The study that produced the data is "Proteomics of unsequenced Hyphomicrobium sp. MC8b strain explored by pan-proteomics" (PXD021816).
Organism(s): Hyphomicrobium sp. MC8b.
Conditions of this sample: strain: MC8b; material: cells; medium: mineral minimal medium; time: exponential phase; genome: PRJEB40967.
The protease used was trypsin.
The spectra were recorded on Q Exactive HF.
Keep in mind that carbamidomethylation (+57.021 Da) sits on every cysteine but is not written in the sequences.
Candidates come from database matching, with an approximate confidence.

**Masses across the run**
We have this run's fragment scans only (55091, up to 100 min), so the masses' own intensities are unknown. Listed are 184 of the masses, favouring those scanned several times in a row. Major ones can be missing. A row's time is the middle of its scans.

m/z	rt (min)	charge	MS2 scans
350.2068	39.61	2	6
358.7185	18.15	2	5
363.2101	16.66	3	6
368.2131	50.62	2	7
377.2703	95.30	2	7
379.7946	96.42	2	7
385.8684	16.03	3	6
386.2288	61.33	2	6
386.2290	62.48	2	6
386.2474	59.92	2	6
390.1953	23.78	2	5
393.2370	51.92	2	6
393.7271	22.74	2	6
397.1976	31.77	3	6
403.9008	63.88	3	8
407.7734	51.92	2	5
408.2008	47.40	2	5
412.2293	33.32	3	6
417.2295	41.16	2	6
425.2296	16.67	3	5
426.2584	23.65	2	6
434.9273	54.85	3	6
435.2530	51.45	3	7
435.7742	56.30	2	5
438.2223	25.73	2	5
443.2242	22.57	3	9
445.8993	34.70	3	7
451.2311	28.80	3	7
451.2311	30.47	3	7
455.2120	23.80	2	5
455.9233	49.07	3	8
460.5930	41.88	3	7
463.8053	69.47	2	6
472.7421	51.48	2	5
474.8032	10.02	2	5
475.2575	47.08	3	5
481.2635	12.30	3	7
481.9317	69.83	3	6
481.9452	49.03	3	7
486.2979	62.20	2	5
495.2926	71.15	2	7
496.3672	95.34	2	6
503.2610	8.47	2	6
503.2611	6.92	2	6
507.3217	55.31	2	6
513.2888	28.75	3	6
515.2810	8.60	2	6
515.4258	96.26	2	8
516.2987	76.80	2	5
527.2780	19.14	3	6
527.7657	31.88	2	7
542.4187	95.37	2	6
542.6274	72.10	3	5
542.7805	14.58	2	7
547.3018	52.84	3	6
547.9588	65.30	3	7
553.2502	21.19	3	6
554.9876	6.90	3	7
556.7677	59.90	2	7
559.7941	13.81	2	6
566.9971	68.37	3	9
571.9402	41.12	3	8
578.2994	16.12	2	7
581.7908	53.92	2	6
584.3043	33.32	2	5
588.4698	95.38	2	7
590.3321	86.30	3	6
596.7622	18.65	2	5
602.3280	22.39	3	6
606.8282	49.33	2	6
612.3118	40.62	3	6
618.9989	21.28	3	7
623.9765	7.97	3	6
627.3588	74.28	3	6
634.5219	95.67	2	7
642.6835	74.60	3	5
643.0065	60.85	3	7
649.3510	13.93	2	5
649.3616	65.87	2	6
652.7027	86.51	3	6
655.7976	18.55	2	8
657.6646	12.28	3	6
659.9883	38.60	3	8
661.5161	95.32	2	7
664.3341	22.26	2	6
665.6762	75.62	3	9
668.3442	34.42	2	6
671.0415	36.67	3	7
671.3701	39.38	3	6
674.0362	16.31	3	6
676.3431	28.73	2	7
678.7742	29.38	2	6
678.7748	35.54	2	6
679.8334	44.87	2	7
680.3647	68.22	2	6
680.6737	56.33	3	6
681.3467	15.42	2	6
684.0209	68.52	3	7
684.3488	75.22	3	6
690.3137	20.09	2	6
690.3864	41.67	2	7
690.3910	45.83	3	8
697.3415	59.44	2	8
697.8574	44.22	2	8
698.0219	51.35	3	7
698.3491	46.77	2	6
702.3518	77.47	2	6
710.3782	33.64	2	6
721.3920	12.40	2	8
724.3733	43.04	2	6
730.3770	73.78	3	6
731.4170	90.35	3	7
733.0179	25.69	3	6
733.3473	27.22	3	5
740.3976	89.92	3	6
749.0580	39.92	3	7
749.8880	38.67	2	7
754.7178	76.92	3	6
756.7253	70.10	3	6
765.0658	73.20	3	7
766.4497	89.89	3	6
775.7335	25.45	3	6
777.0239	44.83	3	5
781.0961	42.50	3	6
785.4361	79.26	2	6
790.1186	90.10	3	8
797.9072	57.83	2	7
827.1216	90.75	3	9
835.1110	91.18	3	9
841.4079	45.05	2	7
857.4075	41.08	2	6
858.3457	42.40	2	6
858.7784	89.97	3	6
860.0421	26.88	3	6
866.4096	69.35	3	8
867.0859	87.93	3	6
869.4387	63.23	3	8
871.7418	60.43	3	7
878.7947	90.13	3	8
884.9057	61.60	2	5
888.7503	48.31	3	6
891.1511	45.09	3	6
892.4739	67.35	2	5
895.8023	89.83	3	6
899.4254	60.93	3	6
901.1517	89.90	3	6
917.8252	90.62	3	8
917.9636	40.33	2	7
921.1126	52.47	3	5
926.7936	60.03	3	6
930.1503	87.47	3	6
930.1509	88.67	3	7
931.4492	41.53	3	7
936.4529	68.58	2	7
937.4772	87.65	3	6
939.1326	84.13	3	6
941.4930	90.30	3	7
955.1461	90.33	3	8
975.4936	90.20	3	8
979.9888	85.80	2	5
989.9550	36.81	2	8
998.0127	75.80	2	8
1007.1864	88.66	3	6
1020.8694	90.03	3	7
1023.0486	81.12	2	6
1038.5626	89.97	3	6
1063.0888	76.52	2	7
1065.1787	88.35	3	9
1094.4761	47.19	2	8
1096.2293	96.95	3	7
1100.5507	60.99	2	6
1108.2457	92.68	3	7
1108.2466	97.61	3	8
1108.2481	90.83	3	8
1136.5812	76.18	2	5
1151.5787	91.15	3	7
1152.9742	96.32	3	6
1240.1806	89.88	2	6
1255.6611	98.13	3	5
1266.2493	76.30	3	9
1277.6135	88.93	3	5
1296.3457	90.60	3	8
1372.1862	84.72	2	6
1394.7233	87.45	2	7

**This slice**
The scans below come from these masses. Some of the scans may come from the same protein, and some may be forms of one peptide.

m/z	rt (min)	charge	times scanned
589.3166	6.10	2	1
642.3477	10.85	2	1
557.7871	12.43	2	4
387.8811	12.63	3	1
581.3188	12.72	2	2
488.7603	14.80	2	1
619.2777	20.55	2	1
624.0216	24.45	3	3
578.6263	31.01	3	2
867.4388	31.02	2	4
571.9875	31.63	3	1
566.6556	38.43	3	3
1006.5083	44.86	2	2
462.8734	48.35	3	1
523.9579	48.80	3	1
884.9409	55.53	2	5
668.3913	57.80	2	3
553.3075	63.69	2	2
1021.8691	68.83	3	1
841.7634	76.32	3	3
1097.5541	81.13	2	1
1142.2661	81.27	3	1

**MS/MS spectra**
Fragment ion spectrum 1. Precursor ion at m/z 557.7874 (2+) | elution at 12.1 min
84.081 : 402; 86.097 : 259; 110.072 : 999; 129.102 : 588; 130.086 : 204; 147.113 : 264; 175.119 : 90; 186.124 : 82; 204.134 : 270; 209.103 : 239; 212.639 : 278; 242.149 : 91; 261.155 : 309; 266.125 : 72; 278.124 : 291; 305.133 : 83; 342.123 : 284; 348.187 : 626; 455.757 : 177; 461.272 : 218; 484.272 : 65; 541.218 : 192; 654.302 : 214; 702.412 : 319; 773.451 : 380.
Putative IDs:
1. M[Oxidation]GHAGAIISGGK	almost certain
Protein: Succinate--CoA ligase [ADP-forming] subunit alpha (sucD, A0A1I7NSG6, Hyphomicrobium facile)
Peaks accounted for:
110.072	imm. H
348.187	y4
129.102	y1-H2O
84.081	imm. K-NH3
773.451	y9
702.412	y8
261.155	y3
278.124	b3-CH4SO
342.123	b3
204.134	y2
147.113	y1
86.097	imm. L/I
209.103	HA internal
461.272	y5
654.302	b7
130.086	y1-NH3
541.218	b6
455.757	y10 2+
242.149	GAI internal
186.124	y2-H2O
266.125	GHA internal
484.272	y11 2+

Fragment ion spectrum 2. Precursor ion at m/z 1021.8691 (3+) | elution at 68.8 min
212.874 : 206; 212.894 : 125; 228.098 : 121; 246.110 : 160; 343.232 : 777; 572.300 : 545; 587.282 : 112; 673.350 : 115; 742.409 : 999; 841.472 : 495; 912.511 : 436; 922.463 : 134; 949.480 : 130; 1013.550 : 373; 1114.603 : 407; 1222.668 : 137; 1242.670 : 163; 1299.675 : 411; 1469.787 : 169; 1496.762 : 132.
Putative IDs:
1. SGTLTYEAVKQTTDVGLGQTTAVGIGGDPVK	highly likely
Protein: Succinate--CoA ligase [ADP-forming] subunit alpha (sucD, A0A1I7NSG6, Hyphomicrobium facile)
Peaks accounted for:
742.409	y8
343.232	y3
572.300	y6
841.472	y9
912.511	y10
1299.675	y14
1114.603	y12
1013.550	y11
1469.787	y16
1242.670	y13
246.110	b3
922.463	b9
228.098	b3-H2O

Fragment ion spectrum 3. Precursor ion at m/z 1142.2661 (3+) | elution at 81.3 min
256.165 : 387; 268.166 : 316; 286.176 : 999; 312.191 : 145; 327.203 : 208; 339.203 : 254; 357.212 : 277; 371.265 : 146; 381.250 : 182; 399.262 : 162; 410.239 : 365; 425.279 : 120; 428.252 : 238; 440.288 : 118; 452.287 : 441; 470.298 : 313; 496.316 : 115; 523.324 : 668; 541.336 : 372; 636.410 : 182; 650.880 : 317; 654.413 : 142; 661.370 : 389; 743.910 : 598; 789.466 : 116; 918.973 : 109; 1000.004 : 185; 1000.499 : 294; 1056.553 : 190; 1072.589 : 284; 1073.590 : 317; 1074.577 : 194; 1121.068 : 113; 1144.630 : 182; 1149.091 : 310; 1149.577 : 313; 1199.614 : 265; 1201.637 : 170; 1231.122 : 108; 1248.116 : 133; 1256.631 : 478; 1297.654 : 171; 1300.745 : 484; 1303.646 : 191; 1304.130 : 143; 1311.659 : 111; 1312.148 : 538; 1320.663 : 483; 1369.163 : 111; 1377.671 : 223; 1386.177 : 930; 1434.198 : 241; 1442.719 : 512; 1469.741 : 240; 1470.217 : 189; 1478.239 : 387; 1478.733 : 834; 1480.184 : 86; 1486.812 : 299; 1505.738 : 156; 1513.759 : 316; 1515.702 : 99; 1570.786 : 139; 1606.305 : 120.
Putative IDs: unidentified

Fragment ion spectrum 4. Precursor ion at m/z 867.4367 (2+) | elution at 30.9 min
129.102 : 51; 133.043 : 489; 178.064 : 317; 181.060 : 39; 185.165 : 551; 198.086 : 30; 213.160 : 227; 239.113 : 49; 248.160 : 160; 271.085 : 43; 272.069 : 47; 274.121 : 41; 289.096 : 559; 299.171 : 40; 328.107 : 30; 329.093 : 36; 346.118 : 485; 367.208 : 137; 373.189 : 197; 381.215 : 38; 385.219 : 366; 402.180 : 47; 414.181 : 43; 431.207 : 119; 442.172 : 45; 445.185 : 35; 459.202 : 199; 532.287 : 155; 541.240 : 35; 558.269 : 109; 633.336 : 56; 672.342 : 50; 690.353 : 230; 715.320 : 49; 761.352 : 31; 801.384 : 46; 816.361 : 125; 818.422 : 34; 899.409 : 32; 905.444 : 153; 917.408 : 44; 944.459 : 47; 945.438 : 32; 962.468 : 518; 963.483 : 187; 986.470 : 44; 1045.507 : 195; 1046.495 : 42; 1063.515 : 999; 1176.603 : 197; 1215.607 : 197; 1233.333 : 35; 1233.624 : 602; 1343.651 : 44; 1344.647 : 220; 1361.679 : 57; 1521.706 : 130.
Putative IDs:
1. VICQGITGSQGTFHTK	almost certain
Protein: Succinate--CoA ligase [ADP-forming] subunit alpha (sucD, A0A1I7NSG6, Hyphomicrobium facile)
Peaks accounted for:
1063.515	y10
1233.624	y12
289.096	CQ internal
185.165	a2
962.468	y9
133.043	imm. C(cam)
346.118	CQG internal
385.219	y3
690.353	y6
213.160	b2
1344.647	y13-NH3
459.202	ICQG internal
373.189	b3
1215.607	y12-H2O
1176.603	y11
1045.507	y10-H2O
248.160	y2
532.287	y4
905.444	y8
367.208	y3-H2O
1521.706	y14
558.269	b5
1361.679	y13
633.336	y5
129.102	y1-H2O
672.342	y6-H2O
239.113	HT internal
402.180	ICQ internal
944.459	y9-H2O
801.384	y7-NH3
1046.495	y10-NH3
274.121	IC internal
299.171	QGI internal
541.240	b5-NH3
818.422	y7
945.438	y9-NH3
761.352	y14 2+

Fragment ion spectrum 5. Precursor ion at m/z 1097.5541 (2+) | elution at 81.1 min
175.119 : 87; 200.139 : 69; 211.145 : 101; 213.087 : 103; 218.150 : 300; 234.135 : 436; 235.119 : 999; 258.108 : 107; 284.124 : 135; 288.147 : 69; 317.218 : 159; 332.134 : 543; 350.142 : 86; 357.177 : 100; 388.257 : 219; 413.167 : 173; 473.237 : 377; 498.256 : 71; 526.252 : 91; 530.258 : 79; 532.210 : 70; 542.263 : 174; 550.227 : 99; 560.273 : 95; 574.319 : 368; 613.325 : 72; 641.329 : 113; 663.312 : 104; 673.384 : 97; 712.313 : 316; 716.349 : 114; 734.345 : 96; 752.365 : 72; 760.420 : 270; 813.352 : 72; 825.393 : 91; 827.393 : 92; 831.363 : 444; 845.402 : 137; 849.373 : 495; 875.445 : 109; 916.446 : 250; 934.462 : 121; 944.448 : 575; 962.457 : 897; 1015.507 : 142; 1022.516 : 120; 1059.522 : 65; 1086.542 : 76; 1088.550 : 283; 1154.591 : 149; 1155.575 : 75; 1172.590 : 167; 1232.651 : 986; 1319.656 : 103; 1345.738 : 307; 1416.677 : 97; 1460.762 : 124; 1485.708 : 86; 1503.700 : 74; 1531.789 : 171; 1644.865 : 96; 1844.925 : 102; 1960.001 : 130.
Putative IDs: no reliable match

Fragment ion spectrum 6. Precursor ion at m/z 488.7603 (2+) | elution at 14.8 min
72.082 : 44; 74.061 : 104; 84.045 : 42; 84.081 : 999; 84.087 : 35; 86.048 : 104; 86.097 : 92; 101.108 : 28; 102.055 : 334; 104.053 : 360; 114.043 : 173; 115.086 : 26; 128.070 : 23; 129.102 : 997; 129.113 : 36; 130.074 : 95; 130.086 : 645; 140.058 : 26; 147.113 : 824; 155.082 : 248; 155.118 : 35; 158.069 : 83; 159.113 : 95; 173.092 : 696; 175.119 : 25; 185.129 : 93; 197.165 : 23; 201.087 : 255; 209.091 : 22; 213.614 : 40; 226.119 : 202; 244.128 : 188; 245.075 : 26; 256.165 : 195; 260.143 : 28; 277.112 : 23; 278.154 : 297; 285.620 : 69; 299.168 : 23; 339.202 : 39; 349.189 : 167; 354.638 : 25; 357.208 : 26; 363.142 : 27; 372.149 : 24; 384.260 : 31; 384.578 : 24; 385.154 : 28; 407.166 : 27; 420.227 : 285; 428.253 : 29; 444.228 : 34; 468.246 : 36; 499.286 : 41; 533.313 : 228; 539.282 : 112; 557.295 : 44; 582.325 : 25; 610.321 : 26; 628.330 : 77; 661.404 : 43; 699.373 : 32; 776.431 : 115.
Putative IDs:
1. AEDKLAAMK	almost certain
Protein: a variant or close relative of Succinate--CoA ligase [ADP-forming] subunit alpha (sucD, A0A1I7NSG6, Hyphomicrobium facile)
Peaks accounted for:
84.081	imm. K-NH3
129.102	y1-H2O
147.113	y1
173.092	a2
130.086	y1-NH3
104.053	imm. M
102.055	imm. E
278.154	y2
420.227	y4
201.087	b2
533.313	y5
256.165	LAA internal
244.128	DK internal
349.189	y3
776.431	y7
539.282	b5-H2O
185.129	LA internal
86.097	imm. L/I
628.330	b6
557.295	b5
661.404	y6
84.045	imm. E-H2O
444.228	y8-H2O 2+
699.373	b7
384.260	KLAA internal
428.253	DKLA internal
260.143	y2-H2O
101.108	imm. K
610.321	b6-H2O
245.075	ED internal

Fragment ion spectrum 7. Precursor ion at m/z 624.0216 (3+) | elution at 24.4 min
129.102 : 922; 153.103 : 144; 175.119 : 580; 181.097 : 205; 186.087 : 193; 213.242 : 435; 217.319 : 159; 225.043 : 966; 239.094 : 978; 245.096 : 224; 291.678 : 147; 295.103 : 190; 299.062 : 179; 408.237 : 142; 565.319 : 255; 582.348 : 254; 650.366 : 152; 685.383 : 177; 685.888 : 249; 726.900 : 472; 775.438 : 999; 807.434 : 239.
Putative IDs:
1. KKPM[Oxidation]AGFIAGVTAPPGRR	about even
Protein: Succinate--CoA ligase [ADP-forming] subunit alpha (sucD, A0A1I7NSG6, Hyphomicrobium facile), if the peptide is right
Peaks accounted for:
775.438	y16-CH4SO 2+
129.102	b2 2+
175.119	y1
565.319	y5-NH3
582.348	y5
685.888	y14 2+ 13C
807.434	y16 2+
685.383	y14 2+
291.678	y5 2+
408.237	PPGR internal

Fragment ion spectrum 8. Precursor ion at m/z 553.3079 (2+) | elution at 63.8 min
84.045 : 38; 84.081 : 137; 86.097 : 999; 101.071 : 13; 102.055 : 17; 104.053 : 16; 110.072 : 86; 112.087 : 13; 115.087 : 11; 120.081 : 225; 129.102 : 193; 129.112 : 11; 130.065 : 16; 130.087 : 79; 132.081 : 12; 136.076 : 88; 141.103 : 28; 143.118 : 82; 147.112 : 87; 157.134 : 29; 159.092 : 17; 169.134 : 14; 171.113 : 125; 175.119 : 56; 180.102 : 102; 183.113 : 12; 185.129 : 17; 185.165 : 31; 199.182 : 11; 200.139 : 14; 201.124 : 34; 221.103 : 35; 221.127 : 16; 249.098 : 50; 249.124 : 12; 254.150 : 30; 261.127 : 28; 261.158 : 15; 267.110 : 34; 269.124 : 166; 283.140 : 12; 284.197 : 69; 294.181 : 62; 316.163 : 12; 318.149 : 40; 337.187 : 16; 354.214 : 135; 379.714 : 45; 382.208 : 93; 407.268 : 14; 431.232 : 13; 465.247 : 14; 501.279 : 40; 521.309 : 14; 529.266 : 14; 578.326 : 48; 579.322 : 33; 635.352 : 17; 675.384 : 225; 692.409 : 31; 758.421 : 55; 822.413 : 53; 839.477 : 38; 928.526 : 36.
Putative IDs:
1. IGIM[Oxidation]PGNIFK	almost certain
Protein: a variant or close relative of Succinate--CoA ligase [ADP-forming] subunit alpha (sucD, A0A1I7NSG6, Hyphomicrobium facile)
Peaks accounted for:
86.097	imm. L/I
120.081	imm. F
675.384	y6
129.102	y1-H2O
269.124	PGN internal
84.081	imm. K-NH3
171.113	b2
382.208	PGNI internal
147.112	y1
143.118	a2
130.087	y1-NH3
284.197	b3
294.181	y2
758.421	y7-CH4SO
822.413	y7
578.326	y5
318.149	GIM[Oxidation] internal
928.526	y9-CH4SO
261.127	IM[Oxidation] internal
635.352	b7-CH4SO
104.053	imm. M
261.158	IF internal
521.309	y4
407.268	y3
431.232	b4

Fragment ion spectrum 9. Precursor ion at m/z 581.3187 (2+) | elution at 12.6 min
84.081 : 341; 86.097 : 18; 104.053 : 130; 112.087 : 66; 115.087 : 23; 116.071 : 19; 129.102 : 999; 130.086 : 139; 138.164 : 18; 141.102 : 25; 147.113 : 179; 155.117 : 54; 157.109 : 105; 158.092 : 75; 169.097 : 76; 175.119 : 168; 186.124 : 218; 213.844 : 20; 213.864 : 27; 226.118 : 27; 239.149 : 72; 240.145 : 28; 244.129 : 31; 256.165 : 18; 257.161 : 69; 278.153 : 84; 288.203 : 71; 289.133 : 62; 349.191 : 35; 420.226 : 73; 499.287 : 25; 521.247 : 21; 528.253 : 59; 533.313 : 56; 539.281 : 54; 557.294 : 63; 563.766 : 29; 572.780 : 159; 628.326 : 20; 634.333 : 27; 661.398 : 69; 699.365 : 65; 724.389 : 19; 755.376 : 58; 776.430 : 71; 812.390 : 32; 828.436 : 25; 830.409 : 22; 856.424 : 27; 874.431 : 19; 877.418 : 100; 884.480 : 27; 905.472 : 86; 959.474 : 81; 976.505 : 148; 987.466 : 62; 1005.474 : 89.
Compared with scan 6, the neutral mass is about 185.12 Da heavier. The peaks in common include that scan's y1, y2, y3, y4, y5, y6 and y7. Shifted by that mass: scan 6's b7 to 884.480 (b9 here).
Putative IDs:
1. GKAEDKLAAMK	almost certain
Protein: a variant or close relative of Succinate--CoA ligase [ADP-forming] subunit alpha (sucD, A0A1I7NSG6, Hyphomicrobium facile)
Peaks accounted for:
129.102	y1-H2O
84.081	imm. K-NH3
186.124	b2
147.113	y1
976.505	y9
130.086	y1-NH3
104.053	imm. M
905.472	y8
278.153	y2
959.474	y9-NH3
169.097	b2-NH3
420.226	y4
239.149	b3-H2O
776.430	y7
661.398	y6
257.161	b3
533.313	y5
349.191	y3
884.480	b9
724.389	b7-H2O
256.165	LAA internal
86.097	imm. L/I
Further peaks fit a co-eluting peptide: RQGGELGGTMR (2+, m/z 581.29): y1 175.119, y5 521.247, b5 528.253, y6 634.333, b8 755.376, b9 856.424, y9 877.418, b10 987.466, y10 1005.474

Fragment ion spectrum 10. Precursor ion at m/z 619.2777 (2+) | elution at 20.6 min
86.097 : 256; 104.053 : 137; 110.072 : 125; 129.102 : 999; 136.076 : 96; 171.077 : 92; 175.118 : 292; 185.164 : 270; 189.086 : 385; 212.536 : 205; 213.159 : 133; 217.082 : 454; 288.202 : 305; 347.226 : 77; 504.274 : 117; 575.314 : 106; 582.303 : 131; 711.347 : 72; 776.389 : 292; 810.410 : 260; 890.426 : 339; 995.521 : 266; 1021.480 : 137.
Putative IDs: no reliable match

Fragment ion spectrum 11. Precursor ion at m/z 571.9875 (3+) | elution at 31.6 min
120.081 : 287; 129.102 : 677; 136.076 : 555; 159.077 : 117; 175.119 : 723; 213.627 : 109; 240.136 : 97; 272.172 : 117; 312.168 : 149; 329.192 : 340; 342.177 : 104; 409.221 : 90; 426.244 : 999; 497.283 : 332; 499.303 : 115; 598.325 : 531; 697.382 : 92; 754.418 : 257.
Putative IDs:
1. KKPM[Oxidation]AGFIAGVTAPPGR	highly likely
Protein: Succinate--CoA ligase [ADP-forming] subunit alpha (sucD, A0A1I7NSG6, Hyphomicrobium facile)
Peaks accounted for:
426.244	y4
175.119	y1
129.102	b2 2+
598.325	y6
329.192	y3
497.283	y5
120.081	imm. F
754.418	y8
312.168	y3-NH3
213.627	y4 2+
409.221	y4-NH3

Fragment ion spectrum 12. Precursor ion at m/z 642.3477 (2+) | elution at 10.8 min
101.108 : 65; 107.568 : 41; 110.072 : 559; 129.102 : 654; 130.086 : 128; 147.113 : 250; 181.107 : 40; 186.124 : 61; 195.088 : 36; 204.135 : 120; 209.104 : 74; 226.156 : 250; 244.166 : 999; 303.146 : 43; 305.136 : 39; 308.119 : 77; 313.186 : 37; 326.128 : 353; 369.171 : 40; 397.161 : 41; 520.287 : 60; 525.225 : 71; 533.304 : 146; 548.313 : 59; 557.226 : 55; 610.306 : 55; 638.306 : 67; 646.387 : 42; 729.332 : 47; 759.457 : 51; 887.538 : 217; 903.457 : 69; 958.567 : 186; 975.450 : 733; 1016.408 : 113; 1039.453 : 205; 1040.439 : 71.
Putative IDs:
1. MGHAGAIISGGKGK	almost certain
Protein: Succinate--CoA ligase [ADP-forming] subunit alpha (sucD, A0A1I7NSG6, Hyphomicrobium facile)
Peaks accounted for:
129.102	y1-H2O
110.072	imm. H
326.128	b3
147.113	y1
887.538	y10
958.567	y11
533.304	y6
130.086	y1-NH3
204.135	y2
308.119	b3-H2O
525.225	b6
638.306	b7
101.108	imm. K
186.124	y2-H2O
548.313	y12 2+
646.387	y7
397.161	b4
369.171	a4
313.186	AGAI internal

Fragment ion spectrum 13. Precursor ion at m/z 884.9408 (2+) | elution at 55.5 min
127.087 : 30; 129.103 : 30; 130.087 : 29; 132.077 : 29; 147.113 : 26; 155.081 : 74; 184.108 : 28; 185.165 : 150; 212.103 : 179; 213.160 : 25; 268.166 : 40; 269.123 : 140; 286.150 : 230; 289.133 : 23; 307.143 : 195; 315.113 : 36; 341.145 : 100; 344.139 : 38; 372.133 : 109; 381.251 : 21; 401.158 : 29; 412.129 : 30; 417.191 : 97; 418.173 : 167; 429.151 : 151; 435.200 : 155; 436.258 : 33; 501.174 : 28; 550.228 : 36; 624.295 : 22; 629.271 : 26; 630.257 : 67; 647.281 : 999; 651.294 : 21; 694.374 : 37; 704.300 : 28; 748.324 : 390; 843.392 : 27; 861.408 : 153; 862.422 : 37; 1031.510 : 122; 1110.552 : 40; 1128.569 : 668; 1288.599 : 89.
Putative IDs:
1. LVGPNCPGLLTPDQCK	about even
2. LVGPNCPGILTPDQCK	about even
Leucine and isoleucine cannot be told apart here.
Protein: a variant or close relative of Succinate--CoA ligase [ADP-forming] subunit alpha (sucD, A0A1I7NSG6, Hyphomicrobium facile)
Peaks accounted for under the best match:
647.281	y5
1128.569	y10
748.324	y6
307.143	y2
212.103	PN internal
418.173	y3-NH3
435.200	y3
861.408	y7
429.151	GPNC internal
185.165	a2
269.123	GPN internal
1031.510	y9
372.133	PNC internal
341.145	PDQ internal
417.191	y3-H2O
1288.599	y11
155.081	GP internal
630.257	y5-NH3
268.166	PGL internal
1110.552	y10-H2O
315.113	CPG internal
550.228	y4
129.103	y1-H2O
127.087	GP-CO internal
130.087	y1-NH3
184.108	PN-CO internal
501.174	PDQC internal
843.392	y7-H2O
147.113	y1
629.271	y5-H2O
213.160	b2
289.133	y2-H2O
381.251	PGLL internal

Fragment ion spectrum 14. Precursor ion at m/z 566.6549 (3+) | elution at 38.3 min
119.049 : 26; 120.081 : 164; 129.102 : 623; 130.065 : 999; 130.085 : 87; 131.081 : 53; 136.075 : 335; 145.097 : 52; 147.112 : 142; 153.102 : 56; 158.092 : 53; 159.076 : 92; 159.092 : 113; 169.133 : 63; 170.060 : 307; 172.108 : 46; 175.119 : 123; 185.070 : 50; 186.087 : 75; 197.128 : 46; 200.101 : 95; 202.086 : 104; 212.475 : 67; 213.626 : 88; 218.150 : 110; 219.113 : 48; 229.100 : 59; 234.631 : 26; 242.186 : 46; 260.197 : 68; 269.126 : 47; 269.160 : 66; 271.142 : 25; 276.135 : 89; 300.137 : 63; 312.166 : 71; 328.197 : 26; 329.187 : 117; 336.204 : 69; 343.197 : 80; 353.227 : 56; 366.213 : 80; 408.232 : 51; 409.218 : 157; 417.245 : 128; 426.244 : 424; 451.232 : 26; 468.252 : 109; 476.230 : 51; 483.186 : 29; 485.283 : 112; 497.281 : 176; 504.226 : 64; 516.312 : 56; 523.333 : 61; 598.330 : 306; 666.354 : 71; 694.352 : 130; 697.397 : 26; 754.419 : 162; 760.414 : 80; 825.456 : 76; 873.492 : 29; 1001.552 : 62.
Compared with scan 11, the neutral mass is about 16.00 Da lighter. Recurring here: scan 11's b2 2+, y1, y3, y4, y4 2+, y5, y6 and y8.
Putative IDs:
1. KKPMAGFIAGVTAPPGR	almost certain
Protein: Succinate--CoA ligase [ADP-forming] subunit alpha (sucD, A0A1I7NSG6, Hyphomicrobium facile)
Peaks accounted for:
129.102	b2 2+
426.244	y4
598.330	y6
497.281	y5
120.081	imm. F
754.419	y8
409.218	y4-NH3
175.119	y1
329.187	y3
485.283	b4
276.135	AGF internal
213.626	y4 2+
760.414	b7
825.456	y9
312.166	y3-NH3
504.226	PMAGF internal
300.137	PMA internal
1001.552	b10
158.092	y1-NH3
408.232	y4-H2O
873.492	b8
697.397	y7
234.631	b4-NH3 2+

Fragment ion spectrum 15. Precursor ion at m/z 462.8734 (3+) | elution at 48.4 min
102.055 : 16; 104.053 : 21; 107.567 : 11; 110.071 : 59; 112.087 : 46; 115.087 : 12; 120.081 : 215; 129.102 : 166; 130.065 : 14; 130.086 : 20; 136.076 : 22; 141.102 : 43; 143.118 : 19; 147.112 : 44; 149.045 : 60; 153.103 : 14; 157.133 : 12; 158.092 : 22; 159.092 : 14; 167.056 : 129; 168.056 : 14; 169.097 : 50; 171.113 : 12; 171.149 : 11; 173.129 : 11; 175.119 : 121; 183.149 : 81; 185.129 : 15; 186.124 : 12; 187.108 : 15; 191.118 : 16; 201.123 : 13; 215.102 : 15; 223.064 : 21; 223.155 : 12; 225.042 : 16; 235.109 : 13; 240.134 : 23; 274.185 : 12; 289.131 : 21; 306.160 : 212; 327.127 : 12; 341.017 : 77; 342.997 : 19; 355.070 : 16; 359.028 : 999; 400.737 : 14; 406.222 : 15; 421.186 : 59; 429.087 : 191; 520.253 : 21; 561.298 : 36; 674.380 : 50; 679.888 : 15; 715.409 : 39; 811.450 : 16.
Putative IDs: unassigned

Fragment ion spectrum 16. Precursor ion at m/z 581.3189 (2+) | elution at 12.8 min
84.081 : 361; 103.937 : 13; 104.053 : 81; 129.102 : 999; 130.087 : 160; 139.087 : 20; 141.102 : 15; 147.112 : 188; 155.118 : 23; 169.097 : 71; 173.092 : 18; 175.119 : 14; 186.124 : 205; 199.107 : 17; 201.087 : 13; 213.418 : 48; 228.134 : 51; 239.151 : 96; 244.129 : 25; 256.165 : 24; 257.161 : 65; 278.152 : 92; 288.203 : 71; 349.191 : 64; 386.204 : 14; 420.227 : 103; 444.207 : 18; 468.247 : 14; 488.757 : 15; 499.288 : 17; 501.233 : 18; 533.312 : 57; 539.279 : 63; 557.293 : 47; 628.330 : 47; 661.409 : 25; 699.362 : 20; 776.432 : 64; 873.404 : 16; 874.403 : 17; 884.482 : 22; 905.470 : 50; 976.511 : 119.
Same precursor as scan 9 and at about the same time. Shared peaks include that scan's y2, y3, y4, y5, y6, y7, y8 and y9.
Putative IDs:
1. GKAEDKLAAMK	almost certain
Protein: a variant or close relative of Succinate--CoA ligase [ADP-forming] subunit alpha (sucD, A0A1I7NSG6, Hyphomicrobium facile)
Peaks accounted for:
129.102	y1-H2O
84.081	imm. K-NH3
186.124	b2
147.112	y1
130.087	y1-NH3
976.511	y9
420.227	y4
239.151	b3-H2O
278.152	y2
104.053	imm. M
169.097	b2-NH3
257.161	b3
349.191	y3
776.432	y7
533.312	y5
905.470	y8
244.129	DK internal
661.409	y6
256.165	LAA internal
884.482	b9
173.092	AE-CO internal
501.233	b5
444.207	KAED internal
488.757	y9 2+
386.204	b4
201.087	AE internal

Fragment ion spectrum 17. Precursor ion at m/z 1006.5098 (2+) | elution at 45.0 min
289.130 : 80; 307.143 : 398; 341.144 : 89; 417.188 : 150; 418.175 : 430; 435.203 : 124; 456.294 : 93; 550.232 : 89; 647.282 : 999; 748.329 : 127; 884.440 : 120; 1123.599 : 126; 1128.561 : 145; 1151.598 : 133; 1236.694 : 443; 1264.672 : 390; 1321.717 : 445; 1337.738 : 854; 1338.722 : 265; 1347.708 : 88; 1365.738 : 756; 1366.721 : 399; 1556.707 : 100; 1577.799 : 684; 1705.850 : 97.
Putative IDs:
1. SRLVGPNCPGLLTPDQCK	about even
2. SRLVGPNCPGILTPDQCK	about even
Leucine and isoleucine cannot be told apart here.
Protein: a variant or close relative of Succinate--CoA ligase [ADP-forming] subunit alpha (sucD, A0A1I7NSG6, Hyphomicrobium facile)
Peaks accounted for under the best match:
647.282	y5
1337.738	a13
1365.738	b13
1577.799	b15
1236.694	a12
418.175	y3-NH3
307.143	y2
1264.672	b12
417.188	y3-H2O
1128.561	y10
1151.598	b11
748.329	y6
1123.599	a11
435.203	y3
884.440	b8
1556.707	y14
1705.850	b16
456.294	b4
550.232	y4
341.144	PDQ internal
1347.708	b13-H2O
289.130	y2-H2O

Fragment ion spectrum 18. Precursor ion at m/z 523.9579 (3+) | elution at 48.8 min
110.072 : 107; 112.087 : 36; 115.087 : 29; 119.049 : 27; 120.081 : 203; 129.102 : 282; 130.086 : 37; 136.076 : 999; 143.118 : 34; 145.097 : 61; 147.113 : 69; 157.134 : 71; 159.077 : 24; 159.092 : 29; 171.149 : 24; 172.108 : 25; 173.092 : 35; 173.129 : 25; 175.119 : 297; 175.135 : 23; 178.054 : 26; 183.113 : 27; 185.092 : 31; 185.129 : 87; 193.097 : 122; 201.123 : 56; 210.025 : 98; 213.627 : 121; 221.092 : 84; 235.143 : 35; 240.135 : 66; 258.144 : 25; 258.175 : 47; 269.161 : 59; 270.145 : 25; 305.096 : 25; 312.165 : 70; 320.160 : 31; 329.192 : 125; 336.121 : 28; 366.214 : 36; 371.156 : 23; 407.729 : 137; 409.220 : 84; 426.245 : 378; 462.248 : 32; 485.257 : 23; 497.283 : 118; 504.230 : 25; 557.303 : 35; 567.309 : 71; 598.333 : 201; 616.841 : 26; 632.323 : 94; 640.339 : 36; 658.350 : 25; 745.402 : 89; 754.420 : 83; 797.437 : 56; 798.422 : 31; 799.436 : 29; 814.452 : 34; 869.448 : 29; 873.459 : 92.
Against scan 14, this peptide measures about 128.09 Da lighter. Shared peaks include scan 14's y1, y3, y4, y4 2+, y5, y6 and y8. Moved by the same mass: scan 14's b7 to 632.323 (b6 here), b8 to 745.402 (b7 here), b10 to 873.459 (b9 here).
Putative IDs:
1. KPMAGFIAGVTAPPGR	almost certain
Protein: Succinate--CoA ligase [ADP-forming] subunit alpha (sucD, A0A1I7NSG6, Hyphomicrobium facile)
Peaks accounted for:
426.245	y4
175.119	y1
120.081	imm. F
598.333	y6
329.192	y3
213.627	y4 2+
497.283	y5
632.323	b6
873.459	b9
745.402	b7
409.220	y4-NH3
754.420	y8
312.165	y3-NH3
240.135	GVT-H2O internal
112.087	imm. R-NH3
798.422	b8-H2O
258.144	GVT internal
270.145	TAP internal
504.230	PMAGF internal
485.257	b5

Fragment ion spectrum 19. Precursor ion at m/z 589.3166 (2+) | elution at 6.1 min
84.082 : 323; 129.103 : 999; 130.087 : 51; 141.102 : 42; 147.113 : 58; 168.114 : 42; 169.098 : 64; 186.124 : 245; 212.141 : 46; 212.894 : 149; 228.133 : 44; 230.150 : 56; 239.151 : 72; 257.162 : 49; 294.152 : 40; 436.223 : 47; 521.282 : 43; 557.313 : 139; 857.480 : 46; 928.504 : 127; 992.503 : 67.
Against scan 16, this peptide measures about 16.00 Da heavier. The peaks in common include scan 16's b2, b3 and y1. Moved by the same mass: scan 16's y2 to 294.152, y4 to 436.223, y9 to 992.503.
Putative IDs:
1. GKAEDKLAAM[Oxidation]K	almost certain
Protein: a variant or close relative of Succinate--CoA ligase [ADP-forming] subunit alpha (sucD, A0A1I7NSG6, Hyphomicrobium facile)
Peaks accounted for:
129.103	y1-H2O
84.082	imm. K-NH3
186.124	b2
557.313	prec-CH4SO 2+
928.504	y9-CH4SO
239.151	b3-H2O
992.503	y9
169.098	b2-NH3
147.113	y1
230.150	y2-CH4SO
130.087	y1-NH3
257.162	b3
436.223	y4
168.114	b2-H2O
294.152	y2

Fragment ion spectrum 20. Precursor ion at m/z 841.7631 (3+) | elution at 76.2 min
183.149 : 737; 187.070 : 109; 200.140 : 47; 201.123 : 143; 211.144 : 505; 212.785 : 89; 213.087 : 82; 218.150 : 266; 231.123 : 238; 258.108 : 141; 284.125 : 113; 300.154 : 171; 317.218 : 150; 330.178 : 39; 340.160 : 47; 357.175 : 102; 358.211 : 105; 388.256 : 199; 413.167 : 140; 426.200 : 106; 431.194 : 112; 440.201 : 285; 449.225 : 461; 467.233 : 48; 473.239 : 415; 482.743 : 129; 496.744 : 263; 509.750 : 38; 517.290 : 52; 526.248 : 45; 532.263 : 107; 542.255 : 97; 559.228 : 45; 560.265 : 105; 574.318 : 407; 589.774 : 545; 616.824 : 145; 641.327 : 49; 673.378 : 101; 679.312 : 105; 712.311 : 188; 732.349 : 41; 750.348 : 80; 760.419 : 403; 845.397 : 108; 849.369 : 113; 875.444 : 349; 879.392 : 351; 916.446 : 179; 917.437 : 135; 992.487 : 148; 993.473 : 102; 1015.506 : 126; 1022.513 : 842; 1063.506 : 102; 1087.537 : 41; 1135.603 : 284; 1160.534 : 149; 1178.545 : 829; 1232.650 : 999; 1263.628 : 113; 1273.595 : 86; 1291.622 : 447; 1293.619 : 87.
Putative IDs: unidentified

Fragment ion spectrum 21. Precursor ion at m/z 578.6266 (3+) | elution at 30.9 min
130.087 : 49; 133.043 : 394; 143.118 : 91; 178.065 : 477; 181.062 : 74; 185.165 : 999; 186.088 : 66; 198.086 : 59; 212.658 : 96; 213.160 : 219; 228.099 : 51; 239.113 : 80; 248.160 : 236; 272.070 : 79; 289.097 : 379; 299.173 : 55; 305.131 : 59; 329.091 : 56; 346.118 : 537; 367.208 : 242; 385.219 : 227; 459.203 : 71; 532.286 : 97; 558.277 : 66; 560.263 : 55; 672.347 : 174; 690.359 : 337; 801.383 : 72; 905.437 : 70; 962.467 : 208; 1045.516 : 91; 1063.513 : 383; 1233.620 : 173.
Same neutral mass as scan 4, in a different charge state and at about the same time. Recurring here: that scan's y2, y3, y4, y6, y8, y9, y10 and y12.
Putative IDs:
1. VICQGITGSQGTFHTK	almost certain
Protein: Succinate--CoA ligase [ADP-forming] subunit alpha (sucD, A0A1I7NSG6, Hyphomicrobium facile)
Peaks accounted for:
185.165	a2
346.118	CQG internal
133.043	imm. C(cam)
1063.513	y10
289.097	CQ internal
690.359	y6
367.208	y3-H2O
248.160	y2
385.219	y3
213.160	b2
962.467	y9
672.347	y6-H2O
1233.620	y12
532.286	y4
1045.516	y10-H2O
239.113	HT internal
801.383	y7-NH3
459.203	ICQG internal
905.437	y8
186.088	QG internal
299.173	QGI internal
130.087	y1-NH3

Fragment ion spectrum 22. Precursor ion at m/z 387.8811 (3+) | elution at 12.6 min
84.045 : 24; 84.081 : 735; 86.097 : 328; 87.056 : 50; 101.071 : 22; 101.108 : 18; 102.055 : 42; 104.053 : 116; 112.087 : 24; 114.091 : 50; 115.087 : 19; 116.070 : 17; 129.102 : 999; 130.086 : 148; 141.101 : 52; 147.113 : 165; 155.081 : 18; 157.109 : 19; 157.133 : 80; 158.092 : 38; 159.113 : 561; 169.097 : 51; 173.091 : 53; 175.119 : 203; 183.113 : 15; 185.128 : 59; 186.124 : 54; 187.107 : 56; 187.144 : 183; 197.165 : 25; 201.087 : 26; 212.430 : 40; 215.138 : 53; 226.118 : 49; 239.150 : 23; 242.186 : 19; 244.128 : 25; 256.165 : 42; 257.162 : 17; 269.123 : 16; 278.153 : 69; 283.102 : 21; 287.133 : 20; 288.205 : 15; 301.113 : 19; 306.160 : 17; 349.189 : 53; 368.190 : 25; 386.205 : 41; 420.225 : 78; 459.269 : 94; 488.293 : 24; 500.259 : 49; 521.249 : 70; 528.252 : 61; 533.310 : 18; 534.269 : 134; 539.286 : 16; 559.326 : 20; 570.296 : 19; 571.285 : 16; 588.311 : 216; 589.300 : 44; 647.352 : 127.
Same neutral mass as scan 9, at another charge and at about the same time. The peaks in common include scan 9's b2, b3, y1, y2, y3, y4 and y5.
Putative IDs:
1. GKAEDKLAAMK	almost certain
Protein: a variant or close relative of Succinate--CoA ligase [ADP-forming] subunit alpha (sucD, A0A1I7NSG6, Hyphomicrobium facile)
Peaks accounted for:
129.102	y1-H2O
84.081	imm. K-NH3
86.097	imm. L/I
147.113	y1
130.086	y1-NH3
104.053	imm. M
420.225	y4
278.153	y2
186.124	b2
349.189	y3
169.097	b2-NH3
102.055	imm. E
256.165	LAA internal
386.205	b4
368.190	b4-H2O
84.045	imm. E-H2O
239.150	b3-H2O
101.108	imm. K
533.310	y5
257.162	b3
306.160	b6-H2O 2+

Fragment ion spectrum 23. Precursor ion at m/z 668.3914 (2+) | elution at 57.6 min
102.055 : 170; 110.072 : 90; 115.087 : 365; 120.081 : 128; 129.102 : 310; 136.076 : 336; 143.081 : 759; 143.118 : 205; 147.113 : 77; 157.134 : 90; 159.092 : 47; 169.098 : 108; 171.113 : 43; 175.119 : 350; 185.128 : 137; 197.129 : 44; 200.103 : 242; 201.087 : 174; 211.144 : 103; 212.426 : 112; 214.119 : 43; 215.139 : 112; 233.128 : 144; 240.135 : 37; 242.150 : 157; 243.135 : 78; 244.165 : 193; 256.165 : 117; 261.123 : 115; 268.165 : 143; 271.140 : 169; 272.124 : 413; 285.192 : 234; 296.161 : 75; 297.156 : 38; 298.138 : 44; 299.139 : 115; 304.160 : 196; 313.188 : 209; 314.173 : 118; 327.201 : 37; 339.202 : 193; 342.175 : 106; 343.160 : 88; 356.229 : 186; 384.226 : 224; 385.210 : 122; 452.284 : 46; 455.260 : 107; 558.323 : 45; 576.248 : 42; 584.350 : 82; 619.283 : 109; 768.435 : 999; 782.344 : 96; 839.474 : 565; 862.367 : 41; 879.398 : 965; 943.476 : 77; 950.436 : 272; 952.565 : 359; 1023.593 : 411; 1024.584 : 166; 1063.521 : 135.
Putative IDs:
1. AAGIAIAPSPAALGR	almost certain
Protein: Succinate--CoA ligase [ADP-forming] subunit alpha (sucD, A0A1I7NSG6, Hyphomicrobium facile)
Peaks accounted for:
768.435	y8
143.081	b2
839.474	y9
1023.593	y11
115.087	a2
952.565	y10
175.119	y1
200.103	b3
285.192	a4
384.226	b5
313.188	b4
356.229	a5
242.150	AGI internal
256.165	AIA internal
584.350	y6
240.135	PAA internal
Further peaks fit a co-eluting peptide: AAELAPYWEER (2+, m/z 667.82): b3 272.124, y2 304.160, b4 385.210, y4 619.283, y5 782.344, y6 879.398, y7 950.436, y8 1063.521

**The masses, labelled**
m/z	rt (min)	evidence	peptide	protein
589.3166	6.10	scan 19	GKAEDKLAAM[Oxidation]K	a variant or close relative of sucD
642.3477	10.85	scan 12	MGHAGAIISGGKGK	sucD
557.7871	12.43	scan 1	M[Oxidation]GHAGAIISGGK	sucD
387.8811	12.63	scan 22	GKAEDKLAAMK	a variant or close relative of sucD
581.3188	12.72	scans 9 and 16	GKAEDKLAAMK	a variant or close relative of sucD
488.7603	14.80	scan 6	AEDKLAAMK	a variant or close relative of sucD
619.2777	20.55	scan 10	not assigned	-
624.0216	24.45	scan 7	KKPM[Oxidation]AGFIAGVTAPPGRR (uncertain)	sucD, if the peptide is right
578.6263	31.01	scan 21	VICQGITGSQGTFHTK	sucD
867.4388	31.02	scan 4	VICQGITGSQGTFHTK	sucD
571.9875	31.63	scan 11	KKPM[Oxidation]AGFIAGVTAPPGR	sucD
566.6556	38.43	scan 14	KKPMAGFIAGVTAPPGR	sucD
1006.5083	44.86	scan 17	SRLVGPNCPGLLTPDQCK (I or L uncertain)	a variant or close relative of sucD
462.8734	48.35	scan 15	not assigned	-
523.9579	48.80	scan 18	KPMAGFIAGVTAPPGR	sucD
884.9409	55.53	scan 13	LVGPNCPGLLTPDQCK (I or L uncertain)	a variant or close relative of sucD
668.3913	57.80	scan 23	AAGIAIAPSPAALGR	sucD
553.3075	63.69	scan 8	IGIM[Oxidation]PGNIFK	a variant or close relative of sucD
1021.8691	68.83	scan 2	SGTLTYEAVKQTTDVGLGQTTAVGIGGDPVK	sucD
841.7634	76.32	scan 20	not assigned	-
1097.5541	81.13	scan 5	not assigned	-
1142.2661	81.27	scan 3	not assigned	-

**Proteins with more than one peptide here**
- Scans 1, 2, 4, 6, 8, 9, 11, 12, 13, 14, 16, 17, 18, 19, 21, 22 and 23: 12 peptides of Succinate--CoA ligase [ADP-forming] subunit alpha (sucD, A0A1I7NSG6, Hyphomicrobium facile) or of its close relatives. Scan 7 may belong here too.